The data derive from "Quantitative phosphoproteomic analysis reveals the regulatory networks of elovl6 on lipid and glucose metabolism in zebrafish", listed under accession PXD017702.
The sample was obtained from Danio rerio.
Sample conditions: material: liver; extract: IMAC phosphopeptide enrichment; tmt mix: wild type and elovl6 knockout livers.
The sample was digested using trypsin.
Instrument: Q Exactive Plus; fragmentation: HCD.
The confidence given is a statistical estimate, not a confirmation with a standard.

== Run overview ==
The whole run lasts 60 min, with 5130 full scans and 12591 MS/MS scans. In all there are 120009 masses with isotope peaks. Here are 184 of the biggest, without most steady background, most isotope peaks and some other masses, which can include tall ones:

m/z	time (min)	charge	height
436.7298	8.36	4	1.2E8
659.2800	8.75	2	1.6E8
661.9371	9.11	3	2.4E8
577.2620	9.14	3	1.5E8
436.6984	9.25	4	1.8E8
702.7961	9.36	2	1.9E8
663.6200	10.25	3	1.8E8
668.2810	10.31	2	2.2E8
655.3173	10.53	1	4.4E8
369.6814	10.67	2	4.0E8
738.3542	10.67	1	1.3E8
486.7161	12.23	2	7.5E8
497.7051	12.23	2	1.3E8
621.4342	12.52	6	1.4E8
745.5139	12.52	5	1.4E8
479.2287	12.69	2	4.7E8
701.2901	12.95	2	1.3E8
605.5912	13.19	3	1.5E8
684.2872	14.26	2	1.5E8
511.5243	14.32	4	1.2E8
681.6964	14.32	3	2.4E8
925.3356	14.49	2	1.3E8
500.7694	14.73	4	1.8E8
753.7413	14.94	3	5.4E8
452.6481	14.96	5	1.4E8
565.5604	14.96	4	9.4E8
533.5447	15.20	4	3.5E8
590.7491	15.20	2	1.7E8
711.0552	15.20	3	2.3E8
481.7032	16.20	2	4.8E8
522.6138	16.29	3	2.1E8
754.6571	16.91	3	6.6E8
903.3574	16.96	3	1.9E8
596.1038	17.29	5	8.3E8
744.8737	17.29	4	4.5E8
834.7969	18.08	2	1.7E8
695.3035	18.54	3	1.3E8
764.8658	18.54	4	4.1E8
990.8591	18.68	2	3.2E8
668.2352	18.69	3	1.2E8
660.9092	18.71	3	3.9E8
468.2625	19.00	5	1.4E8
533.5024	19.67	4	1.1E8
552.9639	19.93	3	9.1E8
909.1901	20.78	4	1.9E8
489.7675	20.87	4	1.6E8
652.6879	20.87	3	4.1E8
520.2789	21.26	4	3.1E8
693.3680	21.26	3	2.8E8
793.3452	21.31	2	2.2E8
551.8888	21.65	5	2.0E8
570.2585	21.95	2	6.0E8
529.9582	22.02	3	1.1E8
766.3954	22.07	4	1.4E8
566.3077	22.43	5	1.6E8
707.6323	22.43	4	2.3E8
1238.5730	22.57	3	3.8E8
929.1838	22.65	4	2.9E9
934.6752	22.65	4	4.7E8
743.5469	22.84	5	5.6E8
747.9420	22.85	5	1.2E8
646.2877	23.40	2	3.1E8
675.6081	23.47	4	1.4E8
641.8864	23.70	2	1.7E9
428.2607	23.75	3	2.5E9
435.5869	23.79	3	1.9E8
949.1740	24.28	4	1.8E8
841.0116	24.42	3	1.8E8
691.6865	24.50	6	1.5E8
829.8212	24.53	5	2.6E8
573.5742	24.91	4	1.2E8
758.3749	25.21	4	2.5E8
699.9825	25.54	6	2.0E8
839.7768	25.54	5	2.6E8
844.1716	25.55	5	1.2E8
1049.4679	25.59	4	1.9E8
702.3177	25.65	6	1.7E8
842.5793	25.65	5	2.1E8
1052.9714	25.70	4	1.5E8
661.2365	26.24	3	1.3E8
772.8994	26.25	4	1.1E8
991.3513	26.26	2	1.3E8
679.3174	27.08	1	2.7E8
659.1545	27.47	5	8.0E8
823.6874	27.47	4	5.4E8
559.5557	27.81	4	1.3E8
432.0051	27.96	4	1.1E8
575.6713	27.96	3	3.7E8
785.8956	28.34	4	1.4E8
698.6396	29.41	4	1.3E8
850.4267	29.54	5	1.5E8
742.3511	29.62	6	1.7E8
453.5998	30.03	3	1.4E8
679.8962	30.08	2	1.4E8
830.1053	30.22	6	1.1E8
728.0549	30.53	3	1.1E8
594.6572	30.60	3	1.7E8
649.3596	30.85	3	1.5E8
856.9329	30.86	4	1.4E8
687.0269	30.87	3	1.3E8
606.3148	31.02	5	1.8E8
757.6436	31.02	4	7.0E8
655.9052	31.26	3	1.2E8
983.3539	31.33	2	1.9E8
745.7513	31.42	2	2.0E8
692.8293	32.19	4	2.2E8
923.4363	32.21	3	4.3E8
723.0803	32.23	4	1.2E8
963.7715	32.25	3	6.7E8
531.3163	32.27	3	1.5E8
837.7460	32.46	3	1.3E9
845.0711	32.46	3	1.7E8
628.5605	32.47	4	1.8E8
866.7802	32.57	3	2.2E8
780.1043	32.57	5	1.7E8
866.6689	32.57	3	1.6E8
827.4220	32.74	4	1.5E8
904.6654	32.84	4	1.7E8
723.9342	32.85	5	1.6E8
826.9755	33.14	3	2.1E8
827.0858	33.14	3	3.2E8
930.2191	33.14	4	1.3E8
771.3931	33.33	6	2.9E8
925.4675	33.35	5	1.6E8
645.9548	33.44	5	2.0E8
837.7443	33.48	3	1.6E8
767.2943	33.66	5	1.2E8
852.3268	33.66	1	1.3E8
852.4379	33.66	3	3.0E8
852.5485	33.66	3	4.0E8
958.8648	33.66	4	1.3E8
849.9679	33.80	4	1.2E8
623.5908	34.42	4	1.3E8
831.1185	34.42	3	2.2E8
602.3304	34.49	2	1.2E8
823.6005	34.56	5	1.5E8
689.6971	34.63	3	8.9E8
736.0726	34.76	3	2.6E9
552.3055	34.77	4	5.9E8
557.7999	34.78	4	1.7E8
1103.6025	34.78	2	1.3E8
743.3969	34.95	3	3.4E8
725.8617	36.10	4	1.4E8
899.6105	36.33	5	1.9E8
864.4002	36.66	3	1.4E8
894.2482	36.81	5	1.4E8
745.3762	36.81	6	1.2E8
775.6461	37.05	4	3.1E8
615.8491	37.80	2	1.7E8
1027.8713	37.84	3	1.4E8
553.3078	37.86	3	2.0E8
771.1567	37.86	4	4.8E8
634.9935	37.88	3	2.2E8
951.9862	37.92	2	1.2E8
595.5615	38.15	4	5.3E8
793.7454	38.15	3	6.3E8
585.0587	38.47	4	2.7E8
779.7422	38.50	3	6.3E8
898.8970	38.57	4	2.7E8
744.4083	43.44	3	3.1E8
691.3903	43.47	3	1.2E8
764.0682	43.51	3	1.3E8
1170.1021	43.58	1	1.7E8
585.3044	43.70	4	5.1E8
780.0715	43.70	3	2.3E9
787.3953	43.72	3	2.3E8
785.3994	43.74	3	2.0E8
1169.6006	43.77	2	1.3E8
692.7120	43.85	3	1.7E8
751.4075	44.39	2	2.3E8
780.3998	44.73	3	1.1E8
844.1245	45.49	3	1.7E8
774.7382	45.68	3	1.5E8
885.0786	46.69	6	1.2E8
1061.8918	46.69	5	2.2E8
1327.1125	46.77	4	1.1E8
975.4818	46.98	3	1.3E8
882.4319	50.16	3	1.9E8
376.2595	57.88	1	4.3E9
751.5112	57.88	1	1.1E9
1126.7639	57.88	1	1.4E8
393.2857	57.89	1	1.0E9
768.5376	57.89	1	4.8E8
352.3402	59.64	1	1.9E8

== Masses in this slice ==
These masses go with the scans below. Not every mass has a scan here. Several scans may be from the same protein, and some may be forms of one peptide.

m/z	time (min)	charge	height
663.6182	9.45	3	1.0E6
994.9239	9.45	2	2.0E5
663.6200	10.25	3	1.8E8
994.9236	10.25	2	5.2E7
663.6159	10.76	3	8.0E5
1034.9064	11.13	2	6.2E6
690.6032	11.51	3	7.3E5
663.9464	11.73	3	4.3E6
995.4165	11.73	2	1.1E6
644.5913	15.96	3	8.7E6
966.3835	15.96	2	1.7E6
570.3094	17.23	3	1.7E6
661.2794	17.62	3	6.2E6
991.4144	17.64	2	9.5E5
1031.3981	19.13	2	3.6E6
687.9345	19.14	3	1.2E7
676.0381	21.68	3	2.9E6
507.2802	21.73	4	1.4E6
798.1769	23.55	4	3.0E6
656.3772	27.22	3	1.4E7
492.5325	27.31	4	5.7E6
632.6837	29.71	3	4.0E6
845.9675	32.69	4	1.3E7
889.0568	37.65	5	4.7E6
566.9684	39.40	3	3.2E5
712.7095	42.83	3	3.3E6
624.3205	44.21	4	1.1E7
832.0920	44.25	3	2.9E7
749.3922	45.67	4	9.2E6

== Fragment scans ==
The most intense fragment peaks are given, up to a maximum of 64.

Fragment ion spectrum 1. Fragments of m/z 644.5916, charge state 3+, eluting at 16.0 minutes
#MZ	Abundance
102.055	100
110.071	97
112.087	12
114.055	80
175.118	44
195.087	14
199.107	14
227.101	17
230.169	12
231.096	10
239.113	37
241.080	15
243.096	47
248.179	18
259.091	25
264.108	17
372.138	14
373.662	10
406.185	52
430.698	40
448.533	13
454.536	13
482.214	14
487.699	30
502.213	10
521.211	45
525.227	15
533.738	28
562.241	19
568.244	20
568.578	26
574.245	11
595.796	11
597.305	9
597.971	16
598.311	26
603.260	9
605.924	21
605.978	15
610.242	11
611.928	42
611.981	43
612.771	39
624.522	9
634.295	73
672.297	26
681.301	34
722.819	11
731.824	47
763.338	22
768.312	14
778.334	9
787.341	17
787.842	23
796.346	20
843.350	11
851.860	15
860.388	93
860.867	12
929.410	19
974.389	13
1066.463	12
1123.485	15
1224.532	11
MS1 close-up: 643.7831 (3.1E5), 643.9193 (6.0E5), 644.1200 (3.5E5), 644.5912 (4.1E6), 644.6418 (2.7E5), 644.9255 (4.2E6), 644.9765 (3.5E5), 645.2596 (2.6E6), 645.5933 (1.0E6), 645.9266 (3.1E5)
Peak identities: {"175.118": "y1", "406.185": "y3", "521.211": "y4", "634.295": "y5", "763.338": "y6", "860.388": "y7", "430.698": "y7^2", "114.055": "b1", "243.096": "b2", "372.138": "b3", "610.242": "b5", "768.312": "b7", "373.662": "y6-17^2", "929.410": "y8-98", "1066.463": "y9-98", "533.738": "y9-98^2", "1123.485": "y10-98", "1224.532": "y11-98", "612.771": "y11-98^2", "681.301": "y12-98^2", "731.824": "y13-98^2", "796.346": "y14-98^2", "860.867": "y15-98^2", "974.389": "b9-98", "487.699": "b9-98^2", "611.928": "p-98^3", "195.087": "internal GH", "199.107": "internal PE-28", "227.101": "internal PE", "231.096": "internal ET", "239.113": "internal TH", "241.080": "internal EE-18", "259.091": "internal EE", "102.055": "E immonium", "110.071": "H immonium", "112.087": "R-17 immonium"}
Proposed sequence: [+42.0106]-AEETHTGHS[+79.9663]PELDC[+57.0215]AR
Chance of being right: 99%
Source protein: Protein phosphatase 1 regulatory subunit 14A (ppp1r14aa, Q567W8)

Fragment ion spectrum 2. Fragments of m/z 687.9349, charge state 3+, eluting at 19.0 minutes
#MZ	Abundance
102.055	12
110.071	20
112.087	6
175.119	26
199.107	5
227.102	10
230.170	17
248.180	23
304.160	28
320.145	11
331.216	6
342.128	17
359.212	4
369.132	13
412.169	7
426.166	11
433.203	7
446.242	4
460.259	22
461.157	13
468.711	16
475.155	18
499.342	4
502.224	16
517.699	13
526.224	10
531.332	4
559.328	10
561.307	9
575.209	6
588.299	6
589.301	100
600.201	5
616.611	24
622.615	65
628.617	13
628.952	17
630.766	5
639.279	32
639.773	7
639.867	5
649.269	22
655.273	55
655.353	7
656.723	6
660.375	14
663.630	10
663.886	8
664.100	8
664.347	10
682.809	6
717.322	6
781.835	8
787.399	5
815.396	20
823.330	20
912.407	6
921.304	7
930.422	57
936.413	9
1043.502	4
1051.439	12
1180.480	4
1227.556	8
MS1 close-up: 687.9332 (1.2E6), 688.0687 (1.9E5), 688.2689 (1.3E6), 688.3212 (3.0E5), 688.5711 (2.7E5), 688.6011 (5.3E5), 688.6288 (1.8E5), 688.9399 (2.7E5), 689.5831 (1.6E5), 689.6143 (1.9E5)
Peak identities: {"175.119": "y1", "304.160": "y2", "433.203": "y3", "600.201": "y4", "369.132": "y5^2", "331.216": "b1", "460.259": "b2", "589.301": "b3", "815.396": "b5", "930.422": "b6", "1043.502": "b7", "502.224": "y4-98", "639.279": "y5-98", "320.145": "y5-98^2", "921.304": "y7-98", "461.157": "y7-98^2", "517.699": "y8-98^2", "575.209": "y9-98^2", "912.407": "b6-18", "1227.556": "b9-98", "682.809": "b10-98^2", "561.307": "a3", "787.399": "a5", "655.273": "p-98^3", "199.107": "internal EP-28", "227.102": "internal EP", "342.128": "internal PED", "102.055": "E immonium", "110.071": "H immonium", "112.087": "R-17 immonium", "230.170": "tag ion"}
Proposed sequence: [+229.1629]-TEEPEDLS[+79.9663]DHS[+79.9663]EER
Chance of being right: 99%
Source protein: DNA repair protein complementing XP-C cells (xpc, Q1LVE4)

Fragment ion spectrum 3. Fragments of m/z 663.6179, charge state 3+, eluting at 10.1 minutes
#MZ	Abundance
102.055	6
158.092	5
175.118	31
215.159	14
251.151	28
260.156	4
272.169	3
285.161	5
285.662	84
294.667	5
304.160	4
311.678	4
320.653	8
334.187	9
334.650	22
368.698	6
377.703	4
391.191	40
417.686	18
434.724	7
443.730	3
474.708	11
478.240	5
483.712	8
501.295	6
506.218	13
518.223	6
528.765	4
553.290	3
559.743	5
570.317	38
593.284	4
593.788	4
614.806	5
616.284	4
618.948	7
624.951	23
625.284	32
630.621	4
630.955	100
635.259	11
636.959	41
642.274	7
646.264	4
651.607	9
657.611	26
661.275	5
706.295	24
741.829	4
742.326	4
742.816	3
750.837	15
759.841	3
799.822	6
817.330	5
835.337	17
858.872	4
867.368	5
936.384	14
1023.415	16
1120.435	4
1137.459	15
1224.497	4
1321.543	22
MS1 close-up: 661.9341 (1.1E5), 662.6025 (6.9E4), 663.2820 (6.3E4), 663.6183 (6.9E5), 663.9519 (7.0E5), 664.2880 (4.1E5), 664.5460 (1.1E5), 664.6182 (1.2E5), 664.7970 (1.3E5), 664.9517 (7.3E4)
Peak identities: {"175.118": "y1", "304.160": "y2", "391.191": "y3", "506.218": "y4", "635.259": "y5", "706.295": "y6", "835.337": "y7", "936.384": "y8", "1023.415": "y9", "1137.459": "y10", "1224.497": "y11", "1321.543": "y12", "661.275": "y12^2", "501.295": "b2", "251.151": "b2^2", "334.650": "b3^2", "483.712": "b6^2", "642.274": "b9^2", "799.822": "b12^2", "158.092": "y1-17", "817.330": "y7-18", "1120.435": "y10-17", "570.317": "b3-98", "285.662": "b3-98^2", "334.187": "b4-98^2", "377.703": "b5-98^2", "417.686": "b5-18^2", "434.724": "b6-98^2", "474.708": "b6-18^2", "478.240": "b7-98^2", "518.223": "b7-18^2", "528.765": "b8-98^2", "593.284": "b9-98^2", "750.837": "b12-98^2", "858.872": "b14-98^2", "630.955": "p-98^3", "657.611": "p-18^3", "102.055": "E immonium", "593.788": "b9-98^2+i"}
Proposed sequence: [+229.1629]-RDS[+79.9663]PSNSTEAEDSER
Chance of being right: 99%
Source protein: Methionine--tRNA ligase, cytoplasmic (mars1, A0AB32TPL0)

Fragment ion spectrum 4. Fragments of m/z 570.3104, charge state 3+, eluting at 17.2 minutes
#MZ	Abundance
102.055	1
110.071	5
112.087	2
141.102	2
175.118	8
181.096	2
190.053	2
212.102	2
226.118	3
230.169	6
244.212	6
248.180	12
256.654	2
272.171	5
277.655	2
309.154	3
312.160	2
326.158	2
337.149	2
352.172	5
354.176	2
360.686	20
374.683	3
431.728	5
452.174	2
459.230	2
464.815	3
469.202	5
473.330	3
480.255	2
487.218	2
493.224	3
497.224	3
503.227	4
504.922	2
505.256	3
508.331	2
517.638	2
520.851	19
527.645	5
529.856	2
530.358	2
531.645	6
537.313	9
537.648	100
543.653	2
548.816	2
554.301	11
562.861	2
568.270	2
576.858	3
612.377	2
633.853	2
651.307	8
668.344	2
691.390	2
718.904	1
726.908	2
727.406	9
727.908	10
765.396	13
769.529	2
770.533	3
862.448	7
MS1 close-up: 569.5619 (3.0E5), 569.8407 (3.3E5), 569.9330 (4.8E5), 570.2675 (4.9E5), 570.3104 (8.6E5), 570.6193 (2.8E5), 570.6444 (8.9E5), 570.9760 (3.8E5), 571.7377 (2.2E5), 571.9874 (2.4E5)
Peak identities: {"175.118": "y1", "464.815": "b4^2", "508.331": "b5^2", "576.858": "b6^2", "612.377": "b7^2", "459.230": "y5-98", "537.648": "p-98^3", "102.055": "E immonium", "110.071": "H immonium", "112.087": "R-17 immonium", "230.169": "tag ion"}
Proposed sequence: [+229.1629]-LK[+229.1629]VESHAS[+79.9663]GSR
Chance of being right: 50%
Other candidates: [+229.1629]-LK[+229.1629]VESHASGS[+79.9663]R (confidence 45%)
The doubt is over which residue is modified.
Source protein: Neuron navigator 2 isoform X1 (nav2a, A0A8M9QCH2)

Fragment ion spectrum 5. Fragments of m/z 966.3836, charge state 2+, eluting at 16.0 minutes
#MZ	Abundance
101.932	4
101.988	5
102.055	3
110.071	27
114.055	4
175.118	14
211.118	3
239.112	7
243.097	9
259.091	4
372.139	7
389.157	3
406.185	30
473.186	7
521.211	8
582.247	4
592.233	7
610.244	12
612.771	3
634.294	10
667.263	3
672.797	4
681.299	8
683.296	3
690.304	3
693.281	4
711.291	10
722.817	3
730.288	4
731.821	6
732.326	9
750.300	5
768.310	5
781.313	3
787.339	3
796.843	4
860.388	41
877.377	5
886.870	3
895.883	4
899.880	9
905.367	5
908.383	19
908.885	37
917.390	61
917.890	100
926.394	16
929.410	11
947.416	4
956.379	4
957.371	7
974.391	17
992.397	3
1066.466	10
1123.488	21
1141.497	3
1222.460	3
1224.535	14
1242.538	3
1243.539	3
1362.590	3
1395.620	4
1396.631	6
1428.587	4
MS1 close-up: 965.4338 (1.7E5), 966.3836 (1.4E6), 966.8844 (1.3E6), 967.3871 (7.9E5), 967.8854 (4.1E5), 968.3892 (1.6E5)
Same neutral mass as scan 1, in a different charge state and at about the same time. Recurring here: scan 1's b3, b5, b7, y1, y3, y4, y5 and y7.
Peak identities: {"175.118": "y1", "406.185": "y3", "521.211": "y4", "634.294": "y5", "860.388": "y7", "730.288": "y12^2", "114.055": "b1", "243.097": "b2", "372.139": "b3", "473.186": "b4", "610.244": "b5", "711.291": "b6", "768.310": "b7", "905.367": "b8", "389.157": "y3-17", "929.410": "y8-98", "1066.466": "y9-98", "1123.488": "y10-98", "1224.535": "y11-98", "612.771": "y11-98^2", "681.299": "y12-98^2", "731.821": "y13-98^2", "592.233": "b5-18", "693.281": "b6-18", "750.300": "b7-18", "974.391": "b9-98", "1428.587": "b13-98", "582.247": "a5", "683.296": "a6", "877.377": "a8", "917.390": "p-98^2", "957.371": "p-18^2", "211.118": "internal TH-28", "239.112": "internal TH", "259.091": "internal EE", "102.055": "E immonium", "110.071": "H immonium", "732.326": "y13-98^2+i", "917.890": "p-98^2+i"}
Proposed sequence: [+42.0106]-AEETHTGHS[+79.9663]PELDC[+57.0215]AR
Chance of being right: 99%
Source protein: Protein phosphatase 1 regulatory subunit 14A (ppp1r14aa, Q567W8)

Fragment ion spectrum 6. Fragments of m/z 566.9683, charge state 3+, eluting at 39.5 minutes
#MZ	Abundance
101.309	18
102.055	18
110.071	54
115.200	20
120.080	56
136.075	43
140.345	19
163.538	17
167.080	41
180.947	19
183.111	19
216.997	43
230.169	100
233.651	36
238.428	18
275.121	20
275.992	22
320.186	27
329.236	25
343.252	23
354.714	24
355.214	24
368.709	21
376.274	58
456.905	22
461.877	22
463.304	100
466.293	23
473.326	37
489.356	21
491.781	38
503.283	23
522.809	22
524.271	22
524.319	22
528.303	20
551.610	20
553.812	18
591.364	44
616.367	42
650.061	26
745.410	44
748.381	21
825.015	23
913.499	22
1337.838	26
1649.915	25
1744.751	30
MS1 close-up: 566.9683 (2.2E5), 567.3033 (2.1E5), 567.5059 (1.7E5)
Peak identities: {"376.274": "y1", "463.304": "y2", "591.364": "y3", "343.252": "b1", "503.283": "b2", "616.367": "b3", "745.410": "b4", "913.499": "b6-98", "102.055": "E immonium", "230.169": "tag ion"}
Proposed sequence: [+229.1629]-LC[+57.0215]IEVS[+79.9663]PQSK[+229.1629]
Chance of being right: 99%
Source protein: ATP-binding cassette sub-family E member 1 isoform X1 (abce1, A0AC58IJC2)

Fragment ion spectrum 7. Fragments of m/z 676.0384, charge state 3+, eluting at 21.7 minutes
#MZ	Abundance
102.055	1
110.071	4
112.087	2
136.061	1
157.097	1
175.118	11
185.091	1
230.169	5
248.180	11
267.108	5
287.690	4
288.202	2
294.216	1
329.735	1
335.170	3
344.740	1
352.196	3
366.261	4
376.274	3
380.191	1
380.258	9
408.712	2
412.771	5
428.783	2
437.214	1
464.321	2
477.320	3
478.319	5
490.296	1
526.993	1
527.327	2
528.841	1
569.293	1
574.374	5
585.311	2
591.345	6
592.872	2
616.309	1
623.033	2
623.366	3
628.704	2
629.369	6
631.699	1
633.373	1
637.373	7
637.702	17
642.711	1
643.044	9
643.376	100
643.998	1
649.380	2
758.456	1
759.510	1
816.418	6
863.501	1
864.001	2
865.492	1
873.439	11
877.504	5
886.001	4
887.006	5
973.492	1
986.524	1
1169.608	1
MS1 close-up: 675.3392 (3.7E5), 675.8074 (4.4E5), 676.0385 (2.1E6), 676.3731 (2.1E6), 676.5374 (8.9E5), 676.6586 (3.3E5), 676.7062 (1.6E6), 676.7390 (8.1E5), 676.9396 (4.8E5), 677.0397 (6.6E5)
Peak identities: {"175.118": "y1", "294.216": "b1^2", "344.740": "b2^2", "759.510": "b3", "380.258": "b3^2", "428.783": "b4^2", "478.319": "b5^2", "528.841": "b6^2", "592.872": "b7^2", "973.492": "y8-98", "1169.608": "y10-98", "585.311": "y10-98^2", "877.504": "b12-98^2", "643.376": "p-98^3", "112.087": "R-17 immonium", "230.169": "tag ion"}
Proposed sequence: [+229.1629]-K[+229.1629]TAPVTQTGS[+79.9663]WRR
Chance of being right: 75%
Other candidates: [+229.1629]-K[+229.1629]TAPVTQT[+79.9663]GSWRR (confidence 25%)
The doubt is over which residue is modified.
Source protein: Neuron navigator 2 isoform X1 (nav2a, A0A8M9QCH2)

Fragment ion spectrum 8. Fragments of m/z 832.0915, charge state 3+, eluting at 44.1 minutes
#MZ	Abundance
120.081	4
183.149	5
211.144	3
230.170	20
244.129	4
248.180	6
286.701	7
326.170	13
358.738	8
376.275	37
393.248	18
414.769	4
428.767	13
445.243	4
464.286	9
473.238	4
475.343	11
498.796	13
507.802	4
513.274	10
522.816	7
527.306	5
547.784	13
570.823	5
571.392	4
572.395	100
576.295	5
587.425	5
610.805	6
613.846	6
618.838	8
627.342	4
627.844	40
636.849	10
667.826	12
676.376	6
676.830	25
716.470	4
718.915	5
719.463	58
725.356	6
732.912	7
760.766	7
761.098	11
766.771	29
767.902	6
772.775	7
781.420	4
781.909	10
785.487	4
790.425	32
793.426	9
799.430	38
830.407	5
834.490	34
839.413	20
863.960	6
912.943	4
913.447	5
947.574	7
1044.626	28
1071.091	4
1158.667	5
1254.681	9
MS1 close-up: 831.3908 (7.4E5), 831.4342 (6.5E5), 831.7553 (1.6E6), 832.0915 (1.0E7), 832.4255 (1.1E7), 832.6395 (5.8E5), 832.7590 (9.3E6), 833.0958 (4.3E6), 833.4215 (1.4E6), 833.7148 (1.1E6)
Peak identities: {"376.275": "y1", "475.343": "y2", "572.395": "y3", "286.701": "y3^2", "719.463": "y4", "834.490": "y5", "947.574": "y6", "1044.626": "y7", "522.816": "y7^2", "1158.667": "y8", "587.425": "b1", "716.470": "b2", "358.738": "b2^2", "513.274": "b5^2", "785.487": "b3-98", "393.248": "b3-98^2", "428.767": "b4-98^2", "464.286": "b5-98^2", "547.784": "b6-98^2", "576.295": "b7-98^2", "676.830": "b9-98^2", "725.356": "b10-98^2", "839.413": "b12-98^2", "912.943": "b13-98^2", "799.430": "p-98^3", "183.149": "internal PL-28", "211.144": "internal PL", "326.170": "internal PLD", "473.238": "internal PLDF", "120.081": "F immonium", "230.170": "tag ion", "913.447": "b13-98^2+i"}
Proposed sequence: [+229.1629]-K[+229.1629]ES[+79.9663]AAS[+79.9663]GSNPLDFPVK[+229.1629]
Chance of being right: 90%
Other candidates: [+229.1629]-K[+229.1629]ES[+79.9663]AASGS[+79.9663]NPLDFPVK[+229.1629] (confidence 5%)
The doubt is over which residue is modified.
Source protein: Eukaryotic translation initiation factor 3 subunit H-A (eif3ha, Q6AXJ2)

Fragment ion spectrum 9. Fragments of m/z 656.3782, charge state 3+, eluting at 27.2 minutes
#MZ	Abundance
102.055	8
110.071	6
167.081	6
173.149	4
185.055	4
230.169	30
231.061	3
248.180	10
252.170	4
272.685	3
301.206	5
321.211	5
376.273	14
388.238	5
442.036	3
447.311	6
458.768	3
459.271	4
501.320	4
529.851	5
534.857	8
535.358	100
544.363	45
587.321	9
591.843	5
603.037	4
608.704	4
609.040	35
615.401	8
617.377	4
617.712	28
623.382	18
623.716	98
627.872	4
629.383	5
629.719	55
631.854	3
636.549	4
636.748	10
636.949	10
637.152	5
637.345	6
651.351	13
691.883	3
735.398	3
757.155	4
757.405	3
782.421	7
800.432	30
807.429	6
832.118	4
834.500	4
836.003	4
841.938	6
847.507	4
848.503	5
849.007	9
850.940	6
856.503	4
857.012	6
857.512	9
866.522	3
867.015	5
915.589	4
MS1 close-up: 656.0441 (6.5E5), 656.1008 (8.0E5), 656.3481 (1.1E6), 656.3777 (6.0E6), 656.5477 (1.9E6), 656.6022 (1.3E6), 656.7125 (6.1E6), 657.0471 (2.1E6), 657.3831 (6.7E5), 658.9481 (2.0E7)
Peak identities: {"376.273": "y1", "447.311": "y2", "544.363": "y3", "272.685": "y3^2", "615.401": "y4", "535.358": "y6^2", "301.206": "b1", "388.238": "b2", "501.320": "b3", "800.432": "b6-98", "627.872": "b8-98^2", "623.716": "p-98^3", "102.055": "E immonium", "230.169": "tag ion"}
Proposed sequence: [+229.1629]-ASLETS[+79.9663]PK[+229.1629]APAK[+229.1629]
Chance of being right: 75%
Other candidates: [+229.1629]-ASLET[+79.9663]SPK[+229.1629]APAK[+229.1629] (confidence 20%)
The doubt is over which residue is modified.
Source protein: Nuclear pore complex protein Nup214 isoform X1 (nup214, A0AC58JMW4)

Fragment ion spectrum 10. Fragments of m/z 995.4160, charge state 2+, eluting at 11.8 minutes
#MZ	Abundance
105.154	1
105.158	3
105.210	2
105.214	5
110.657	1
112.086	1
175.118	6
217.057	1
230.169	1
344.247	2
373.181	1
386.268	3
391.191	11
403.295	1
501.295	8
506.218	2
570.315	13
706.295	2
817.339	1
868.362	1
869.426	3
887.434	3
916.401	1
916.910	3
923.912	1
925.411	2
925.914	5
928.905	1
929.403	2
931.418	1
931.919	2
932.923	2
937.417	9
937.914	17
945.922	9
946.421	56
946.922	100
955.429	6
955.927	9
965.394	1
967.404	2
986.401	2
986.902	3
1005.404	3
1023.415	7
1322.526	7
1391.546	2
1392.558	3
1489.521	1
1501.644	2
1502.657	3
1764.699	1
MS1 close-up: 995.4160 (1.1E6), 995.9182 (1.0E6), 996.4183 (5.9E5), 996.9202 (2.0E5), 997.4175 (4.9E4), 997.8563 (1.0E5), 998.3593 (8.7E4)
Compared with scan 3, this peptide measures about 0.99 Da heavier. Recurring here: that scan's b2, y1, y3, y4, y6 and y9.
Peak identities: {"175.118": "y1", "391.191": "y3", "506.218": "y4", "706.295": "y6", "1023.415": "y9", "1489.521": "y13", "386.268": "b1", "501.295": "b2", "967.404": "b6", "373.181": "y3-18", "1005.404": "y9-18", "1391.546": "y13-98", "570.315": "b3-18", "869.426": "b6-98", "1501.644": "b12-98", "946.421": "p-98^2", "986.401": "p-18^2", "986.902": "p-17^2", "112.086": "R-17 immonium", "230.169": "tag ion", "946.922": "p-98^2+i", "1502.657": "b12-98+i"}
Proposed sequence: [+229.1629]-RDSPS[+79.9663]N[+0.9840]STEAEDSER
Chance of being right: 90%
Source protein: Methionine--tRNA ligase, cytoplasmic (mars1, A0AB32TPL0)

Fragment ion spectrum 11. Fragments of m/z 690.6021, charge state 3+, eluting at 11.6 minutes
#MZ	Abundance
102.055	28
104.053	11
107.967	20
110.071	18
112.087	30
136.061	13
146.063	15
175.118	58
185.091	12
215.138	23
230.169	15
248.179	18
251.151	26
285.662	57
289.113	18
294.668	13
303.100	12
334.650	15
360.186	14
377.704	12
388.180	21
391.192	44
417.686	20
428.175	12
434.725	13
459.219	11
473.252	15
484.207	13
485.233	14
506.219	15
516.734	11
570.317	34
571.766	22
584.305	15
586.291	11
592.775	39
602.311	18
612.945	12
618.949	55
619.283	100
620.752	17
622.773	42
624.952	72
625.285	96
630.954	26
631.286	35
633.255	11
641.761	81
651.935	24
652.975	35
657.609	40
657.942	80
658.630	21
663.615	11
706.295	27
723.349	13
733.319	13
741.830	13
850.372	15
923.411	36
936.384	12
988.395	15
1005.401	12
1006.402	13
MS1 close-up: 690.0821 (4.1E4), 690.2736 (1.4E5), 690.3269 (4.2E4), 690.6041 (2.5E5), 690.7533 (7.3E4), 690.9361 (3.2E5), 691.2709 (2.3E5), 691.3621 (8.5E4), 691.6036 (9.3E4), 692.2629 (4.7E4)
Peak identities: {"175.118": "y1", "391.192": "y3", "506.219": "y4", "706.295": "y6", "936.384": "y8", "251.151": "b2^2", "334.650": "b3^2", "1005.401": "y9-98", "570.317": "b3-98", "285.662": "b3-98^2", "377.704": "b5-98^2", "417.686": "b5-18^2", "434.725": "b6-98^2", "657.609": "p-98^3", "102.055": "E immonium", "112.087": "R-17 immonium", "230.169": "tag ion", "657.942": "p-98^3+i", "1006.402": "y9-98+i"}
Proposed sequence: [+229.1629]-RDS[+79.9663]PSNS[+79.9663]TEAEDSER selected as M+1
Chance of being right: 80%
Source protein: Methionine--tRNA ligase, cytoplasmic (mars1, A0AB32TPL0), if the peptide is right

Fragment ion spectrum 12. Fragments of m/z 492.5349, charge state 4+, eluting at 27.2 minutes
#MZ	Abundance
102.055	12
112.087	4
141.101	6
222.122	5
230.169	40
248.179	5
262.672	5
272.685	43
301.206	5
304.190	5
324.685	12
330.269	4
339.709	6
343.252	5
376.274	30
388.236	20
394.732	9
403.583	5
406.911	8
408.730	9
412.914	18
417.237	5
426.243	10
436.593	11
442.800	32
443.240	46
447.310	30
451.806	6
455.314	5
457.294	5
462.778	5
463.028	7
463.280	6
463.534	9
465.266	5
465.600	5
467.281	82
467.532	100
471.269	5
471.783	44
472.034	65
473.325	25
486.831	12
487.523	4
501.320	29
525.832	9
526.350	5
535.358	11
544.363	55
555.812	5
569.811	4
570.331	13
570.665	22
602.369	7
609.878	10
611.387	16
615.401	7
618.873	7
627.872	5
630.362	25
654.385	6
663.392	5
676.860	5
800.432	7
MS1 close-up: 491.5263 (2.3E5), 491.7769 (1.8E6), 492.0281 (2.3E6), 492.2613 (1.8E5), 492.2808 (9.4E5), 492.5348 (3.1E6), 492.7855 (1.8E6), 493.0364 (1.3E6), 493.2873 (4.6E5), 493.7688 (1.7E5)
Peak identities: {"376.274": "y1", "447.310": "y2", "544.363": "y3", "272.685": "y3^2", "615.401": "y4", "486.831": "y5^2", "535.358": "y6^2", "301.206": "b1", "388.236": "b2", "501.320": "b3", "630.362": "b4", "676.860": "b8^2", "526.350": "y3-18", "800.432": "b6-98", "627.872": "b8-98^2", "663.392": "b9-98^2", "473.325": "a3", "602.369": "a4", "102.055": "E immonium", "230.169": "tag ion"}
Proposed sequence: [+229.1629]-ASLETS[+79.9663]PK[+229.1629]APAK[+229.1629]
Chance of being right: 85%
Other candidates: [+229.1629]-ASLET[+79.9663]SPK[+229.1629]APAK[+229.1629] (confidence 10%)
The doubt is over which residue is modified.
Source protein: Nuclear pore complex protein Nup214 isoform X1 (nup214, A0AC58JMW4)

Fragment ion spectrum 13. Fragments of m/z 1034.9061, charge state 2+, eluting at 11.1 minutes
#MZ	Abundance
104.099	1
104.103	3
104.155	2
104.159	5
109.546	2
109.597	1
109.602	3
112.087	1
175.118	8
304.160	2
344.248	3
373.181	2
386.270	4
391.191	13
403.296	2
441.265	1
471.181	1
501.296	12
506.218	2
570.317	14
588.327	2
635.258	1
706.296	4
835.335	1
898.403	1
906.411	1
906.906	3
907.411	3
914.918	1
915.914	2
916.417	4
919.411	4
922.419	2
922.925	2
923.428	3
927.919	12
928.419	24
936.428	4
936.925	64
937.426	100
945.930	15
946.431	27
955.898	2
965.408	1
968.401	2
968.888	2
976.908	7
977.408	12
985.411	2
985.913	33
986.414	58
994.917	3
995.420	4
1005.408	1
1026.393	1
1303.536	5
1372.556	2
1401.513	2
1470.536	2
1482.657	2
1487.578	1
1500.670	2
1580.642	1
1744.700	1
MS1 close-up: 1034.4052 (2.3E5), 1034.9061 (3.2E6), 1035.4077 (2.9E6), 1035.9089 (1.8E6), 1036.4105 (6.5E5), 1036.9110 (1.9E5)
Relative to scan 3, the neutral mass is about 79.97 Da heavier. The peaks in common include that scan's b2, y1, y2, y3, y4, y5, y6 and y7. Moved by the same mass: scan 3's y12 to 1401.513.
Peak identities: {"175.118": "y1", "304.160": "y2", "391.191": "y3", "506.218": "y4", "635.258": "y5", "706.296": "y6", "835.335": "y7", "1401.513": "y12", "386.270": "b1", "501.296": "b2", "373.181": "y3-18", "1005.408": "y9-98", "1303.536": "y12-98", "1470.536": "y13-98", "570.317": "b3-98", "1580.642": "b12-98", "985.913": "p-98^2", "1026.393": "p-17^2", "112.087": "R-17 immonium", "986.414": "p-98^2+i"}
Proposed sequence: [+229.1629]-RDS[+79.9663]PSNS[+79.9663]TEAEDSER
Chance of being right: 50%
Other candidates: [+229.1629]-RDS[+79.9663]PSNST[+79.9663]EAEDSER (confidence 30%); [+229.1629]-RDS[+79.9663]PS[+79.9663]NSTEAEDSER (confidence 10%)
The doubt is over which residue is modified.
Source protein: Methionine--tRNA ligase, cytoplasmic (mars1, A0AB32TPL0)

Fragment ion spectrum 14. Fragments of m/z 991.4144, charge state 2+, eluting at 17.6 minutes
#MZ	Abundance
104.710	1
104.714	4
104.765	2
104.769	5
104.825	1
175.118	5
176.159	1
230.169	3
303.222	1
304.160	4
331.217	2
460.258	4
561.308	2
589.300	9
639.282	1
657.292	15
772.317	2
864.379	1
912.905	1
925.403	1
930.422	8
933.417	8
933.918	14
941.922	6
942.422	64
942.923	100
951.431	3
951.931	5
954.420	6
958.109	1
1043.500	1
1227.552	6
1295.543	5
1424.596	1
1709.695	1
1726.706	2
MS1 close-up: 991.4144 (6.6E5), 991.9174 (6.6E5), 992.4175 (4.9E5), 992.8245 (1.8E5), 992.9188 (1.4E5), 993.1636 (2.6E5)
Against scan 2, this peptide measures about 79.97 Da lighter. Shared peaks include scan 2's b1, b2, b3, b6, b7, y1 and y2.
Peak identities: {"175.118": "y1", "304.160": "y2", "657.292": "y5", "772.317": "y6", "331.217": "b1", "460.258": "b2", "589.300": "b3", "930.422": "b6", "1043.500": "b7", "639.282": "y5-18", "954.420": "y8-98", "1295.543": "y11-98", "1424.596": "y12-98", "1227.552": "b9-98", "303.222": "a1", "561.308": "a3", "942.422": "p-98^2", "230.169": "tag ion", "942.923": "p-98^2+i"}
Proposed sequence: [+229.1629]-TEEPEDLS[+79.9663]DHSEER
Chance of being right: 99%
Source protein: DNA repair protein complementing XP-C cells (xpc, Q1LVE4)

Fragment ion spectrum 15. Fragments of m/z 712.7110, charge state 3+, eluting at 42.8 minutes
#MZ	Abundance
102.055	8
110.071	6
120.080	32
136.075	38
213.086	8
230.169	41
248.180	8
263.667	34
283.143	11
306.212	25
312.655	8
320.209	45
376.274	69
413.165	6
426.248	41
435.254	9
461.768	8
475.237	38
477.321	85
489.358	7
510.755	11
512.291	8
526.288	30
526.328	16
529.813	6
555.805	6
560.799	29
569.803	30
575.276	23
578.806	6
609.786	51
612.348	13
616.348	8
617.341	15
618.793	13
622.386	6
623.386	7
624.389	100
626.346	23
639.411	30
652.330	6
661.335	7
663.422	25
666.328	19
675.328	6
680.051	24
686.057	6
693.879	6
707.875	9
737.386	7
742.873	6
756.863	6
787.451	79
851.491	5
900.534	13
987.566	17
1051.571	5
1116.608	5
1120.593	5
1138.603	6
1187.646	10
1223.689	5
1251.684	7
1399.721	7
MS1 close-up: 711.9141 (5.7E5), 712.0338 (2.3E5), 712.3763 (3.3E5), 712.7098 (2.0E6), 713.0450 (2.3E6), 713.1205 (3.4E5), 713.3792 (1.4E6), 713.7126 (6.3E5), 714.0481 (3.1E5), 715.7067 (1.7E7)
Peak identities: {"376.274": "y1", "477.321": "y2", "624.389": "y3", "787.451": "y4", "900.534": "y5", "987.566": "y6", "1116.608": "y7", "1187.646": "y8", "1399.721": "y10", "312.655": "b3^2", "737.386": "b4", "475.237": "b6^2", "510.755": "b7^2", "575.276": "b8^2", "618.793": "b9^2", "675.328": "b10^2", "756.863": "b11^2", "526.328": "b3-98", "263.667": "b3-98^2", "639.411": "b4-98", "320.209": "b4-98^2", "851.491": "b6-98", "426.248": "b6-98^2", "461.768": "b7-98^2", "1051.571": "b8-98", "526.288": "b8-98^2", "1138.603": "b9-98", "569.803": "b9-98^2", "609.786": "b9-18^2", "1251.684": "b10-98", "626.346": "b10-98^2", "666.328": "b10-18^2", "707.875": "b11-98^2", "680.051": "p-98^3", "213.086": "internal PD", "413.165": "internal PDAE", "102.055": "E immonium", "120.080": "F immonium", "136.075": "Y immonium", "230.169": "tag ion"}
Proposed sequence: [+229.1629]-RAS[+79.9663]LPDAESLYFTK[+229.1629]
Chance of being right: 99%
Source protein: Rho GTPase-activating protein 4a isoform X1 (arhgap4a, A0AC58IJ59)

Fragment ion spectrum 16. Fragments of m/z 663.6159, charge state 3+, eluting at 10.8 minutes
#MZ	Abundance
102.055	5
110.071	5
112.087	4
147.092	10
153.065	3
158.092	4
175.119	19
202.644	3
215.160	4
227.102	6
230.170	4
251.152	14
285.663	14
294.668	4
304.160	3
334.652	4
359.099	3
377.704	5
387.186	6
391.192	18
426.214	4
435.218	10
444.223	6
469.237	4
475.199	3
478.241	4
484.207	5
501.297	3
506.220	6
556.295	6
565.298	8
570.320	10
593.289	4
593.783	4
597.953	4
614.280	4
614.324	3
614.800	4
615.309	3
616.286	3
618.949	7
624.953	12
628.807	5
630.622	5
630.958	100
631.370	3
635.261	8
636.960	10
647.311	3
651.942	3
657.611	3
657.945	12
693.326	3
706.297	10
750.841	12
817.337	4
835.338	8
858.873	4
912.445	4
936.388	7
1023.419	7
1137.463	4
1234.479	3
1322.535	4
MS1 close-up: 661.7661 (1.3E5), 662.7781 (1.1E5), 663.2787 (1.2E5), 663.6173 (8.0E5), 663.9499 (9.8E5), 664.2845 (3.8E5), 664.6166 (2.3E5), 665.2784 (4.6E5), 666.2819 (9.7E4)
Same precursor as scan 3. Shared peaks include scan 3's y3, y4, y5, y6, y7, y8, y9 and y10.
Peak identities: {"175.119": "y1", "304.160": "y2", "391.192": "y3", "506.220": "y4", "635.261": "y5", "706.297": "y6", "835.338": "y7", "936.388": "y8", "1023.419": "y9", "1137.463": "y10", "501.297": "b2", "251.152": "b2^2", "334.652": "b3^2", "158.092": "y1-17", "817.337": "y7-18", "570.320": "b3-98", "285.663": "b3-98^2", "377.704": "b5-98^2", "475.199": "b6-17^2", "478.241": "b7-98^2", "593.289": "b9-98^2", "628.807": "b10-98^2", "693.326": "b11-98^2", "750.841": "b12-98^2", "858.873": "b14-98^2", "630.958": "p-98^3", "657.611": "p-18^3", "657.945": "p-17^3", "102.055": "E immonium", "112.087": "R-17 immonium", "230.170": "tag ion"}
Proposed sequence: [+229.1629]-RDS[+79.9663]PSNSTEAEDSER
Chance of being right: 98%
Source protein: Methionine--tRNA ligase, cytoplasmic (mars1, A0AB32TPL0)

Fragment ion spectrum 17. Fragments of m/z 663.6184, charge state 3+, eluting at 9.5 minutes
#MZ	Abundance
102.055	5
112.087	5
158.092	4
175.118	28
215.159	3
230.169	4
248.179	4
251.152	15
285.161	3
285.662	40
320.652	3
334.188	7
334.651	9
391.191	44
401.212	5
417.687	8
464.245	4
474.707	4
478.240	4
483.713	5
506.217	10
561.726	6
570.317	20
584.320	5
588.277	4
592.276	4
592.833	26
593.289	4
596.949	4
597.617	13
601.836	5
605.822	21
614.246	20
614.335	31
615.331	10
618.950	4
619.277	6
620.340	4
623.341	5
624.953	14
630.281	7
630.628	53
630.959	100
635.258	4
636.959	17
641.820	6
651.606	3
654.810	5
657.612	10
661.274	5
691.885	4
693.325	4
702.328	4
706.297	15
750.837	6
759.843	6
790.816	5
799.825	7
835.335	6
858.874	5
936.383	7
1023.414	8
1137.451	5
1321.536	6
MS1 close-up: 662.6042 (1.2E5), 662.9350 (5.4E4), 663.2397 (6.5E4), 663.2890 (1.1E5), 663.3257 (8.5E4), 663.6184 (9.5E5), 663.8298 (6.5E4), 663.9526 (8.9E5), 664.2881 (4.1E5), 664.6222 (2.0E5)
The same precursor as scan 3. Recurring here: scan 3's y5, y6, y7, y8, y9, y10, y12 and y12^2.
Peak identities: {"175.118": "y1", "391.191": "y3", "506.217": "y4", "635.258": "y5", "706.297": "y6", "835.335": "y7", "936.383": "y8", "1023.414": "y9", "1137.451": "y10", "1321.536": "y12", "661.274": "y12^2", "251.152": "b2^2", "334.651": "b3^2", "483.713": "b6^2", "799.825": "b12^2", "158.092": "y1-17", "570.317": "b3-98", "285.662": "b3-98^2", "334.188": "b4-98^2", "417.687": "b5-18^2", "474.707": "b6-18^2", "478.240": "b7-98^2", "593.289": "b9-98^2", "693.325": "b11-98^2", "750.837": "b12-98^2", "790.816": "b12-18^2", "858.874": "b14-98^2", "630.959": "p-98^3", "657.612": "p-18^3", "102.055": "E immonium", "112.087": "R-17 immonium", "230.169": "tag ion"}
Proposed sequence: [+229.1629]-RDS[+79.9663]PSNSTEAEDSER
Chance of being right: 99%
Source protein: Methionine--tRNA ligase, cytoplasmic (mars1, A0AB32TPL0)

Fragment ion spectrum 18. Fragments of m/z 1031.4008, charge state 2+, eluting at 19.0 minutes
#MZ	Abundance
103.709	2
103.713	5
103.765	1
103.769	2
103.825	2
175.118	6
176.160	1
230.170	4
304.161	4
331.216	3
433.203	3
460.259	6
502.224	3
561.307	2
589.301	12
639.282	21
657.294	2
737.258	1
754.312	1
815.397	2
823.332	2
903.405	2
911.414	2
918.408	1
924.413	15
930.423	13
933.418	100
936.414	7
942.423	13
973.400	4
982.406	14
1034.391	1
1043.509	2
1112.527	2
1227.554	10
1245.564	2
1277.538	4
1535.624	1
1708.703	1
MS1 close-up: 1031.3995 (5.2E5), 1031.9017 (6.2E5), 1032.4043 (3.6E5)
Same neutral mass as scan 2, in a different charge state and at about the same time. The peaks in common include that scan's b2, b3, b5, b6, b7, y1, y2 and y3.
Peak identities: {"175.118": "y1", "304.161": "y2", "433.203": "y3", "737.258": "y5", "331.216": "b1", "460.259": "b2", "589.301": "b3", "815.397": "b5", "930.423": "b6", "1043.509": "b7", "502.224": "y4-98", "639.282": "y5-98", "754.312": "y6-98", "1034.391": "y8-98", "1112.527": "b8-98", "1227.554": "b9-98", "561.307": "a3", "982.406": "p-98^2", "230.170": "tag ion"}
Proposed sequence: [+229.1629]-TEEPEDLS[+79.9663]DHS[+79.9663]EER
Chance of being right: 99%
Source protein: DNA repair protein complementing XP-C cells (xpc, Q1LVE4)

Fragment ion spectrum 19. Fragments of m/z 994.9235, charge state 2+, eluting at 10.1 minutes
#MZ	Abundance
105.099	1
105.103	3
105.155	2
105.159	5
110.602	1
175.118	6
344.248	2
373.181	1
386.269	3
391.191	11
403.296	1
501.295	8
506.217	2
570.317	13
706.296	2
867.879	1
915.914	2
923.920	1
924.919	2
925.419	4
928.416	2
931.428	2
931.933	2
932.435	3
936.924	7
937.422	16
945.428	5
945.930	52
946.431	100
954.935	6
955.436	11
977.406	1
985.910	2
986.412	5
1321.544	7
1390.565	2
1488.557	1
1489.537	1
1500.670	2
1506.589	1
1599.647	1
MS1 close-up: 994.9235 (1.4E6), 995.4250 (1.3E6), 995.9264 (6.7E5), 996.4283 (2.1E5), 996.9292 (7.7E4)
Same neutral mass as scan 3, at another charge and at about the same time. Shared peaks include that scan's b2, y1, y3, y4, y6 and y12.
Peak identities: {"175.118": "y1", "391.191": "y3", "506.217": "y4", "706.296": "y6", "1321.544": "y12", "386.269": "b1", "501.295": "b2", "373.181": "y3-18", "1390.565": "y13-98", "570.317": "b3-98", "1500.670": "b12-98", "945.930": "p-98^2", "985.910": "p-18^2", "986.412": "p-17^2", "946.431": "p-98^2+i"}
Proposed sequence: [+229.1629]-RDS[+79.9663]PSNSTEAEDSER
Chance of being right: 98%
Source protein: Methionine--tRNA ligase, cytoplasmic (mars1, A0AB32TPL0)

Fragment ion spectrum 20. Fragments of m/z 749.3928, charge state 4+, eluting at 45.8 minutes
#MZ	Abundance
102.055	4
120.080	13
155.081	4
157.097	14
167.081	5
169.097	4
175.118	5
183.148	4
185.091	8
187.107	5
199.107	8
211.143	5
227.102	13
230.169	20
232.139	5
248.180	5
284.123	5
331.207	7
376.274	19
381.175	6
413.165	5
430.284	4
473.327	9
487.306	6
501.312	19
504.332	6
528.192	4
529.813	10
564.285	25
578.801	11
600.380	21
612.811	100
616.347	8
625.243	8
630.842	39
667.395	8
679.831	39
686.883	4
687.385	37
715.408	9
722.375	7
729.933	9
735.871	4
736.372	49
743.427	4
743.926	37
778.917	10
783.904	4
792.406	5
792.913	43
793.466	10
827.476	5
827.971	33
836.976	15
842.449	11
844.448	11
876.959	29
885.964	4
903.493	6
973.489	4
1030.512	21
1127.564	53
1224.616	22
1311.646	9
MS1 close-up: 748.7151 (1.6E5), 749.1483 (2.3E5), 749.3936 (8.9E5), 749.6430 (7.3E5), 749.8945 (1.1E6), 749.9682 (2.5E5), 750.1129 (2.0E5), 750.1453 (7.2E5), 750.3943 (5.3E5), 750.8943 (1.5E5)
Peak identities: {"175.118": "y1", "232.139": "y2", "331.207": "y3", "501.312": "y5", "600.380": "y6", "715.408": "y7", "844.448": "y8", "973.489": "y9", "1030.512": "y10", "1127.564": "y11", "564.285": "y11^2", "1224.616": "y12", "612.811": "y12^2", "1311.646": "y13", "430.284": "b2", "578.801": "b6^2", "679.831": "b8^2", "736.372": "b9^2", "792.913": "b10^2", "842.449": "b11^2", "885.964": "b12^2", "529.813": "b6-98^2", "630.842": "b8-98^2", "687.385": "b9-98^2", "743.926": "b10-98^2", "783.904": "b10-18^2", "793.466": "b11-98^2", "836.976": "b12-98^2", "876.959": "b12-18^2", "155.081": "internal PG", "157.097": "internal VG", "167.081": "internal SP-18", "169.097": "internal VS-18", "185.091": "internal SP", "187.107": "internal VS", "284.123": "internal PGE", "381.175": "internal PPGE", "413.165": "internal PGEE", "528.192": "internal PGEED", "625.243": "internal PPGEED", "102.055": "E immonium", "230.169": "tag ion"}
Proposed sequence: [+229.1629]-SLS[+79.9663]K[+229.1629]SDSDLLVSPPGEEDVGLVGR
Chance of being right: 50%
Other candidates: [+229.1629]-SLSK[+229.1629]S[+79.9663]DSDLLVSPPGEEDVGLVGR (confidence 30%); [+229.1629]-S[+79.9663]LSK[+229.1629]SDSDLLVSPPGEEDVGLVGR (confidence 15%)
The doubt is over which residue is modified.
Source protein: Ankyrin repeat and SAM domain-containing protein 1A isoform X3 (LOC101885863, A0AC58IN77)

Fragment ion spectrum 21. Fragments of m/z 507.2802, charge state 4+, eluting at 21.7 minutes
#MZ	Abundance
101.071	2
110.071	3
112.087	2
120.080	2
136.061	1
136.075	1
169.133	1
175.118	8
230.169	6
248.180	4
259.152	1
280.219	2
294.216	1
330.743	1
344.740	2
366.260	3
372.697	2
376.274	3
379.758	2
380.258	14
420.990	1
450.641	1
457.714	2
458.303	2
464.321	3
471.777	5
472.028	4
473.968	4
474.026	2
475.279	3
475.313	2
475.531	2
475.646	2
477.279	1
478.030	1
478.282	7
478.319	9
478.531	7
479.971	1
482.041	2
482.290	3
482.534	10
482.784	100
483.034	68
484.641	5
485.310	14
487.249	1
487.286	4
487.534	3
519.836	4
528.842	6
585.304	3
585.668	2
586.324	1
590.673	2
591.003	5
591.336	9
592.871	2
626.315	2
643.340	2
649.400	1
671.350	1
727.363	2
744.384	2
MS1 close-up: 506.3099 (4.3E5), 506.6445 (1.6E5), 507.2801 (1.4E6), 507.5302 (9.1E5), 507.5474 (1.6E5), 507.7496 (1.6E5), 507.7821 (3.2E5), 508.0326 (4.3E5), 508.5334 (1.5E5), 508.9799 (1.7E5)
Peak identities: {"175.118": "y1", "259.152": "y3^2", "294.216": "b1^2", "344.740": "b2^2", "380.258": "b3^2", "478.319": "b5^2", "528.842": "b6^2", "592.871": "b7^2", "586.324": "y4-98", "643.340": "y5-98", "744.384": "y6-98", "372.697": "y6-98^2", "487.249": "y8-98^2", "585.304": "y10-98^2", "671.350": "y12-98^2", "519.836": "b6-18^2", "482.784": "p-98^4", "101.071": "Q immonium", "112.087": "R-17 immonium", "230.169": "tag ion", "483.034": "p-98^4+i"}
Proposed sequence: [+229.1629]-K[+229.1629]TAPVTQTGS[+79.9663]WRR
Chance of being right: 95%
Source protein: Neuron navigator 2 isoform X1 (nav2a, A0A8M9QCH2)

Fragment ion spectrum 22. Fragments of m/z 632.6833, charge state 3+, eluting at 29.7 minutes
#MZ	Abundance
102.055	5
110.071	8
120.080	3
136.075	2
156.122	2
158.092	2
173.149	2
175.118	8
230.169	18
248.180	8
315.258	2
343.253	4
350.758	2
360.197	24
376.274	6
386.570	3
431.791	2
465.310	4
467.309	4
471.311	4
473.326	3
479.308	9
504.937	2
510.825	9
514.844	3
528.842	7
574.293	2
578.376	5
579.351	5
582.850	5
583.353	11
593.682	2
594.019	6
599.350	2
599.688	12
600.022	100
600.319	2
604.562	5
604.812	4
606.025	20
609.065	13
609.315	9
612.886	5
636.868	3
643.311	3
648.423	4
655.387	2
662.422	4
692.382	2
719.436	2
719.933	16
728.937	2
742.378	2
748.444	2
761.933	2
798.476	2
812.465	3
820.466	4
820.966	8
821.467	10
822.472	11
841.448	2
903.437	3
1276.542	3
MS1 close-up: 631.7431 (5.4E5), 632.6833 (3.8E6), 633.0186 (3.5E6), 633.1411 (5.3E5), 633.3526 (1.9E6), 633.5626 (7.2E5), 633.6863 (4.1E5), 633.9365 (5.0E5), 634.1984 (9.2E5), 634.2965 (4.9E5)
Peak identities: {"175.118": "y1", "360.197": "y3", "574.293": "y5", "343.253": "b1", "350.758": "b2^2", "479.308": "b4^2", "528.842": "b5^2", "578.376": "b6^2", "158.092": "y1-17", "643.311": "y6-98", "742.378": "y7-98", "841.448": "y8-98", "612.886": "b7-98^2", "662.422": "b8-98^2", "719.933": "b9-98^2", "748.444": "b10-98^2", "812.465": "b11-98^2", "315.258": "a1", "600.022": "p-98^3", "102.055": "E immonium", "230.169": "tag ion"}
Proposed sequence: [+229.1629]-LK[+229.1629]QEVVS[+79.9663]VN[+0.9840]GQR
Chance of being right: 90%
Source protein: Inactive rhomboid protein 1 (rhbdf1, Q6GMF8)

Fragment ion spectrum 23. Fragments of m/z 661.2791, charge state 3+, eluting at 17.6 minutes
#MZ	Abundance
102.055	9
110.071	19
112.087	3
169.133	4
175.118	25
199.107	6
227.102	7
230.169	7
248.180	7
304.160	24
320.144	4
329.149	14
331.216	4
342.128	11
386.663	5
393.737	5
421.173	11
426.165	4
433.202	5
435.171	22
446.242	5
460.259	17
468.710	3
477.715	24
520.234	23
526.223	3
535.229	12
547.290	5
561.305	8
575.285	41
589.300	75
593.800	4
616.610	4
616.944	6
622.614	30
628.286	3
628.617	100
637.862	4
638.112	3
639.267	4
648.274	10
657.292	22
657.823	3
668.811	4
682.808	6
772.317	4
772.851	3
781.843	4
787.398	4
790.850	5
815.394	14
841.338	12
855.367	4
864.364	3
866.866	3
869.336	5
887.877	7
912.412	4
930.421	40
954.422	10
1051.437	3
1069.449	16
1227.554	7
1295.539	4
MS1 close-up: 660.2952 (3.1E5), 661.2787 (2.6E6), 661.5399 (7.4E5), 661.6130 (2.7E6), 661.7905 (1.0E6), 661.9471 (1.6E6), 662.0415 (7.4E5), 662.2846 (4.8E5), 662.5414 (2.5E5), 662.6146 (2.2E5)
The same neutral mass as scan 14, in a different charge state and at about the same time. Recurring here: scan 14's b1, b2, b3, b6, y1, y2, y5 and y6.
Peak identities: {"175.118": "y1", "304.160": "y2", "433.202": "y3", "520.234": "y4", "657.292": "y5", "329.149": "y5^2", "772.317": "y6", "386.663": "y6^2", "331.216": "b1", "460.259": "b2", "589.300": "b3", "815.394": "b5", "930.421": "b6", "320.144": "y5-18^2", "841.338": "y7-98", "421.173": "y7-98^2", "954.422": "y8-98", "477.715": "y8-98^2", "1069.449": "y9-98", "535.229": "y9-98^2", "1295.539": "y11-98", "648.274": "y11-98^2", "912.412": "b6-18", "1227.554": "b9-98", "682.808": "b10-98^2", "790.850": "b12-98^2", "855.367": "b13-98^2", "561.305": "a3", "787.398": "a5", "628.617": "p-98^3", "199.107": "internal EP-28", "227.102": "internal EP", "342.128": "internal PED", "102.055": "E immonium", "110.071": "H immonium", "112.087": "R-17 immonium", "230.169": "tag ion"}
Proposed sequence: [+229.1629]-TEEPEDLS[+79.9663]DHSEER
Chance of being right: 99%
Source protein: DNA repair protein complementing XP-C cells (xpc, Q1LVE4)

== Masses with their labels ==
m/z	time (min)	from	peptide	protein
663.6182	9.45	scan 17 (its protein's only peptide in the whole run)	[+229.1629]-RDS[+79.9663]PSNSTEAEDSER	mars1 (rests on one peptide)
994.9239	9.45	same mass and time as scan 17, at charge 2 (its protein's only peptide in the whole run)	[+229.1629]-RDS[+79.9663]PSNSTEAEDSER	mars1 (rests on one peptide)
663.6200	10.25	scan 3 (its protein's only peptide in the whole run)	[+229.1629]-RDS[+79.9663]PSNSTEAEDSER	mars1 (rests on one peptide)
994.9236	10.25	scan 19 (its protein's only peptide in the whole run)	[+229.1629]-RDS[+79.9663]PSNSTEAEDSER	mars1 (rests on one peptide)
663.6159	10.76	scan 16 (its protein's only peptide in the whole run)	[+229.1629]-RDS[+79.9663]PSNSTEAEDSER	mars1 (rests on one peptide)
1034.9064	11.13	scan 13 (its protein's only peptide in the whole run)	[+229.1629]-RDS[+79.9663]PSNS[+79.9663]TEAEDSER (site uncertain)	mars1 (rests on one peptide)
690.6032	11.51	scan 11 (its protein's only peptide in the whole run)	[+229.1629]-RDS[+79.9663]PSNS[+79.9663]TEAEDSER selected as M+1 (uncertain)	mars1, if the peptide is right (rests on one peptide)
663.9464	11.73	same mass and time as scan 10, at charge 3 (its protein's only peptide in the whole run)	[+229.1629]-RDSPS[+79.9663]N[+0.9840]STEAEDSER	mars1 (rests on one peptide)
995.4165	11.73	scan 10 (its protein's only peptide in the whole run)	[+229.1629]-RDSPS[+79.9663]N[+0.9840]STEAEDSER	mars1 (rests on one peptide)
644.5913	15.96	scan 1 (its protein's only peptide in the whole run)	[+42.0106]-AEETHTGHS[+79.9663]PELDC[+57.0215]AR	ppp1r14aa (rests on one peptide)
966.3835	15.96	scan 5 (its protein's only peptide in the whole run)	[+42.0106]-AEETHTGHS[+79.9663]PELDC[+57.0215]AR	ppp1r14aa (rests on one peptide)
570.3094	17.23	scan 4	[+229.1629]-LK[+229.1629]VESHAS[+79.9663]GSR (site uncertain)	nav2a
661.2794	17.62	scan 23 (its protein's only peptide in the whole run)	[+229.1629]-TEEPEDLS[+79.9663]DHSEER	xpc (rests on one peptide)
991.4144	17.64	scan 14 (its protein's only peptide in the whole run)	[+229.1629]-TEEPEDLS[+79.9663]DHSEER	xpc (rests on one peptide)
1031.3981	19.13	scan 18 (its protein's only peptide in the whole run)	[+229.1629]-TEEPEDLS[+79.9663]DHS[+79.9663]EER	xpc (rests on one peptide)
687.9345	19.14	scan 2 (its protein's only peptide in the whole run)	[+229.1629]-TEEPEDLS[+79.9663]DHS[+79.9663]EER	xpc (rests on one peptide)
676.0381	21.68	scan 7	[+229.1629]-K[+229.1629]TAPVTQTGS[+79.9663]WRR (site uncertain)	nav2a
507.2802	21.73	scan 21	[+229.1629]-K[+229.1629]TAPVTQTGS[+79.9663]WRR	nav2a
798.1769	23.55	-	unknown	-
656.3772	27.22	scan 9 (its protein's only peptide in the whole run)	[+229.1629]-ASLETS[+79.9663]PK[+229.1629]APAK[+229.1629] (site uncertain)	nup214 (rests on one peptide)
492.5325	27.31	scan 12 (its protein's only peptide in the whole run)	[+229.1629]-ASLETS[+79.9663]PK[+229.1629]APAK[+229.1629] (site uncertain)	nup214 (rests on one peptide)
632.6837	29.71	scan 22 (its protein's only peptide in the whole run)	[+229.1629]-LK[+229.1629]QEVVS[+79.9663]VN[+0.9840]GQR	rhbdf1 (rests on one peptide)
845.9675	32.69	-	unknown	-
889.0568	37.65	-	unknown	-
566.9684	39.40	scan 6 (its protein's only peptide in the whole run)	[+229.1629]-LC[+57.0215]IEVS[+79.9663]PQSK[+229.1629]	abce1 (rests on one peptide)
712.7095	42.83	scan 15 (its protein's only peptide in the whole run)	[+229.1629]-RAS[+79.9663]LPDAESLYFTK[+229.1629]	arhgap4a (rests on one peptide)
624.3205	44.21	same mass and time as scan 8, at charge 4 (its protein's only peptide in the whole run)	[+229.1629]-K[+229.1629]ES[+79.9663]AAS[+79.9663]GSNPLDFPVK[+229.1629] (site uncertain)	eif3ha (rests on one peptide)
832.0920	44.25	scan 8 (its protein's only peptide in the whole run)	[+229.1629]-K[+229.1629]ES[+79.9663]AAS[+79.9663]GSNPLDFPVK[+229.1629] (site uncertain)	eif3ha (rests on one peptide)
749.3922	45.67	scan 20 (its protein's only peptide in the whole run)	[+229.1629]-SLS[+79.9663]K[+229.1629]SDSDLLVSPPGEEDVGLVGR (site uncertain)	Ankyrin repeat and SAM domain-containing protein 1A isoform X3 (A0AC58IN77) (rests on one peptide)

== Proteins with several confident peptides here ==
- Scans 4, 7 and 21: 2 peptides of Neuron navigator 2 isoform X1 (nav2a, A0A8M9QCH2). These scans cover residues 994-1006 and 1841-1851 of its 2372 residues.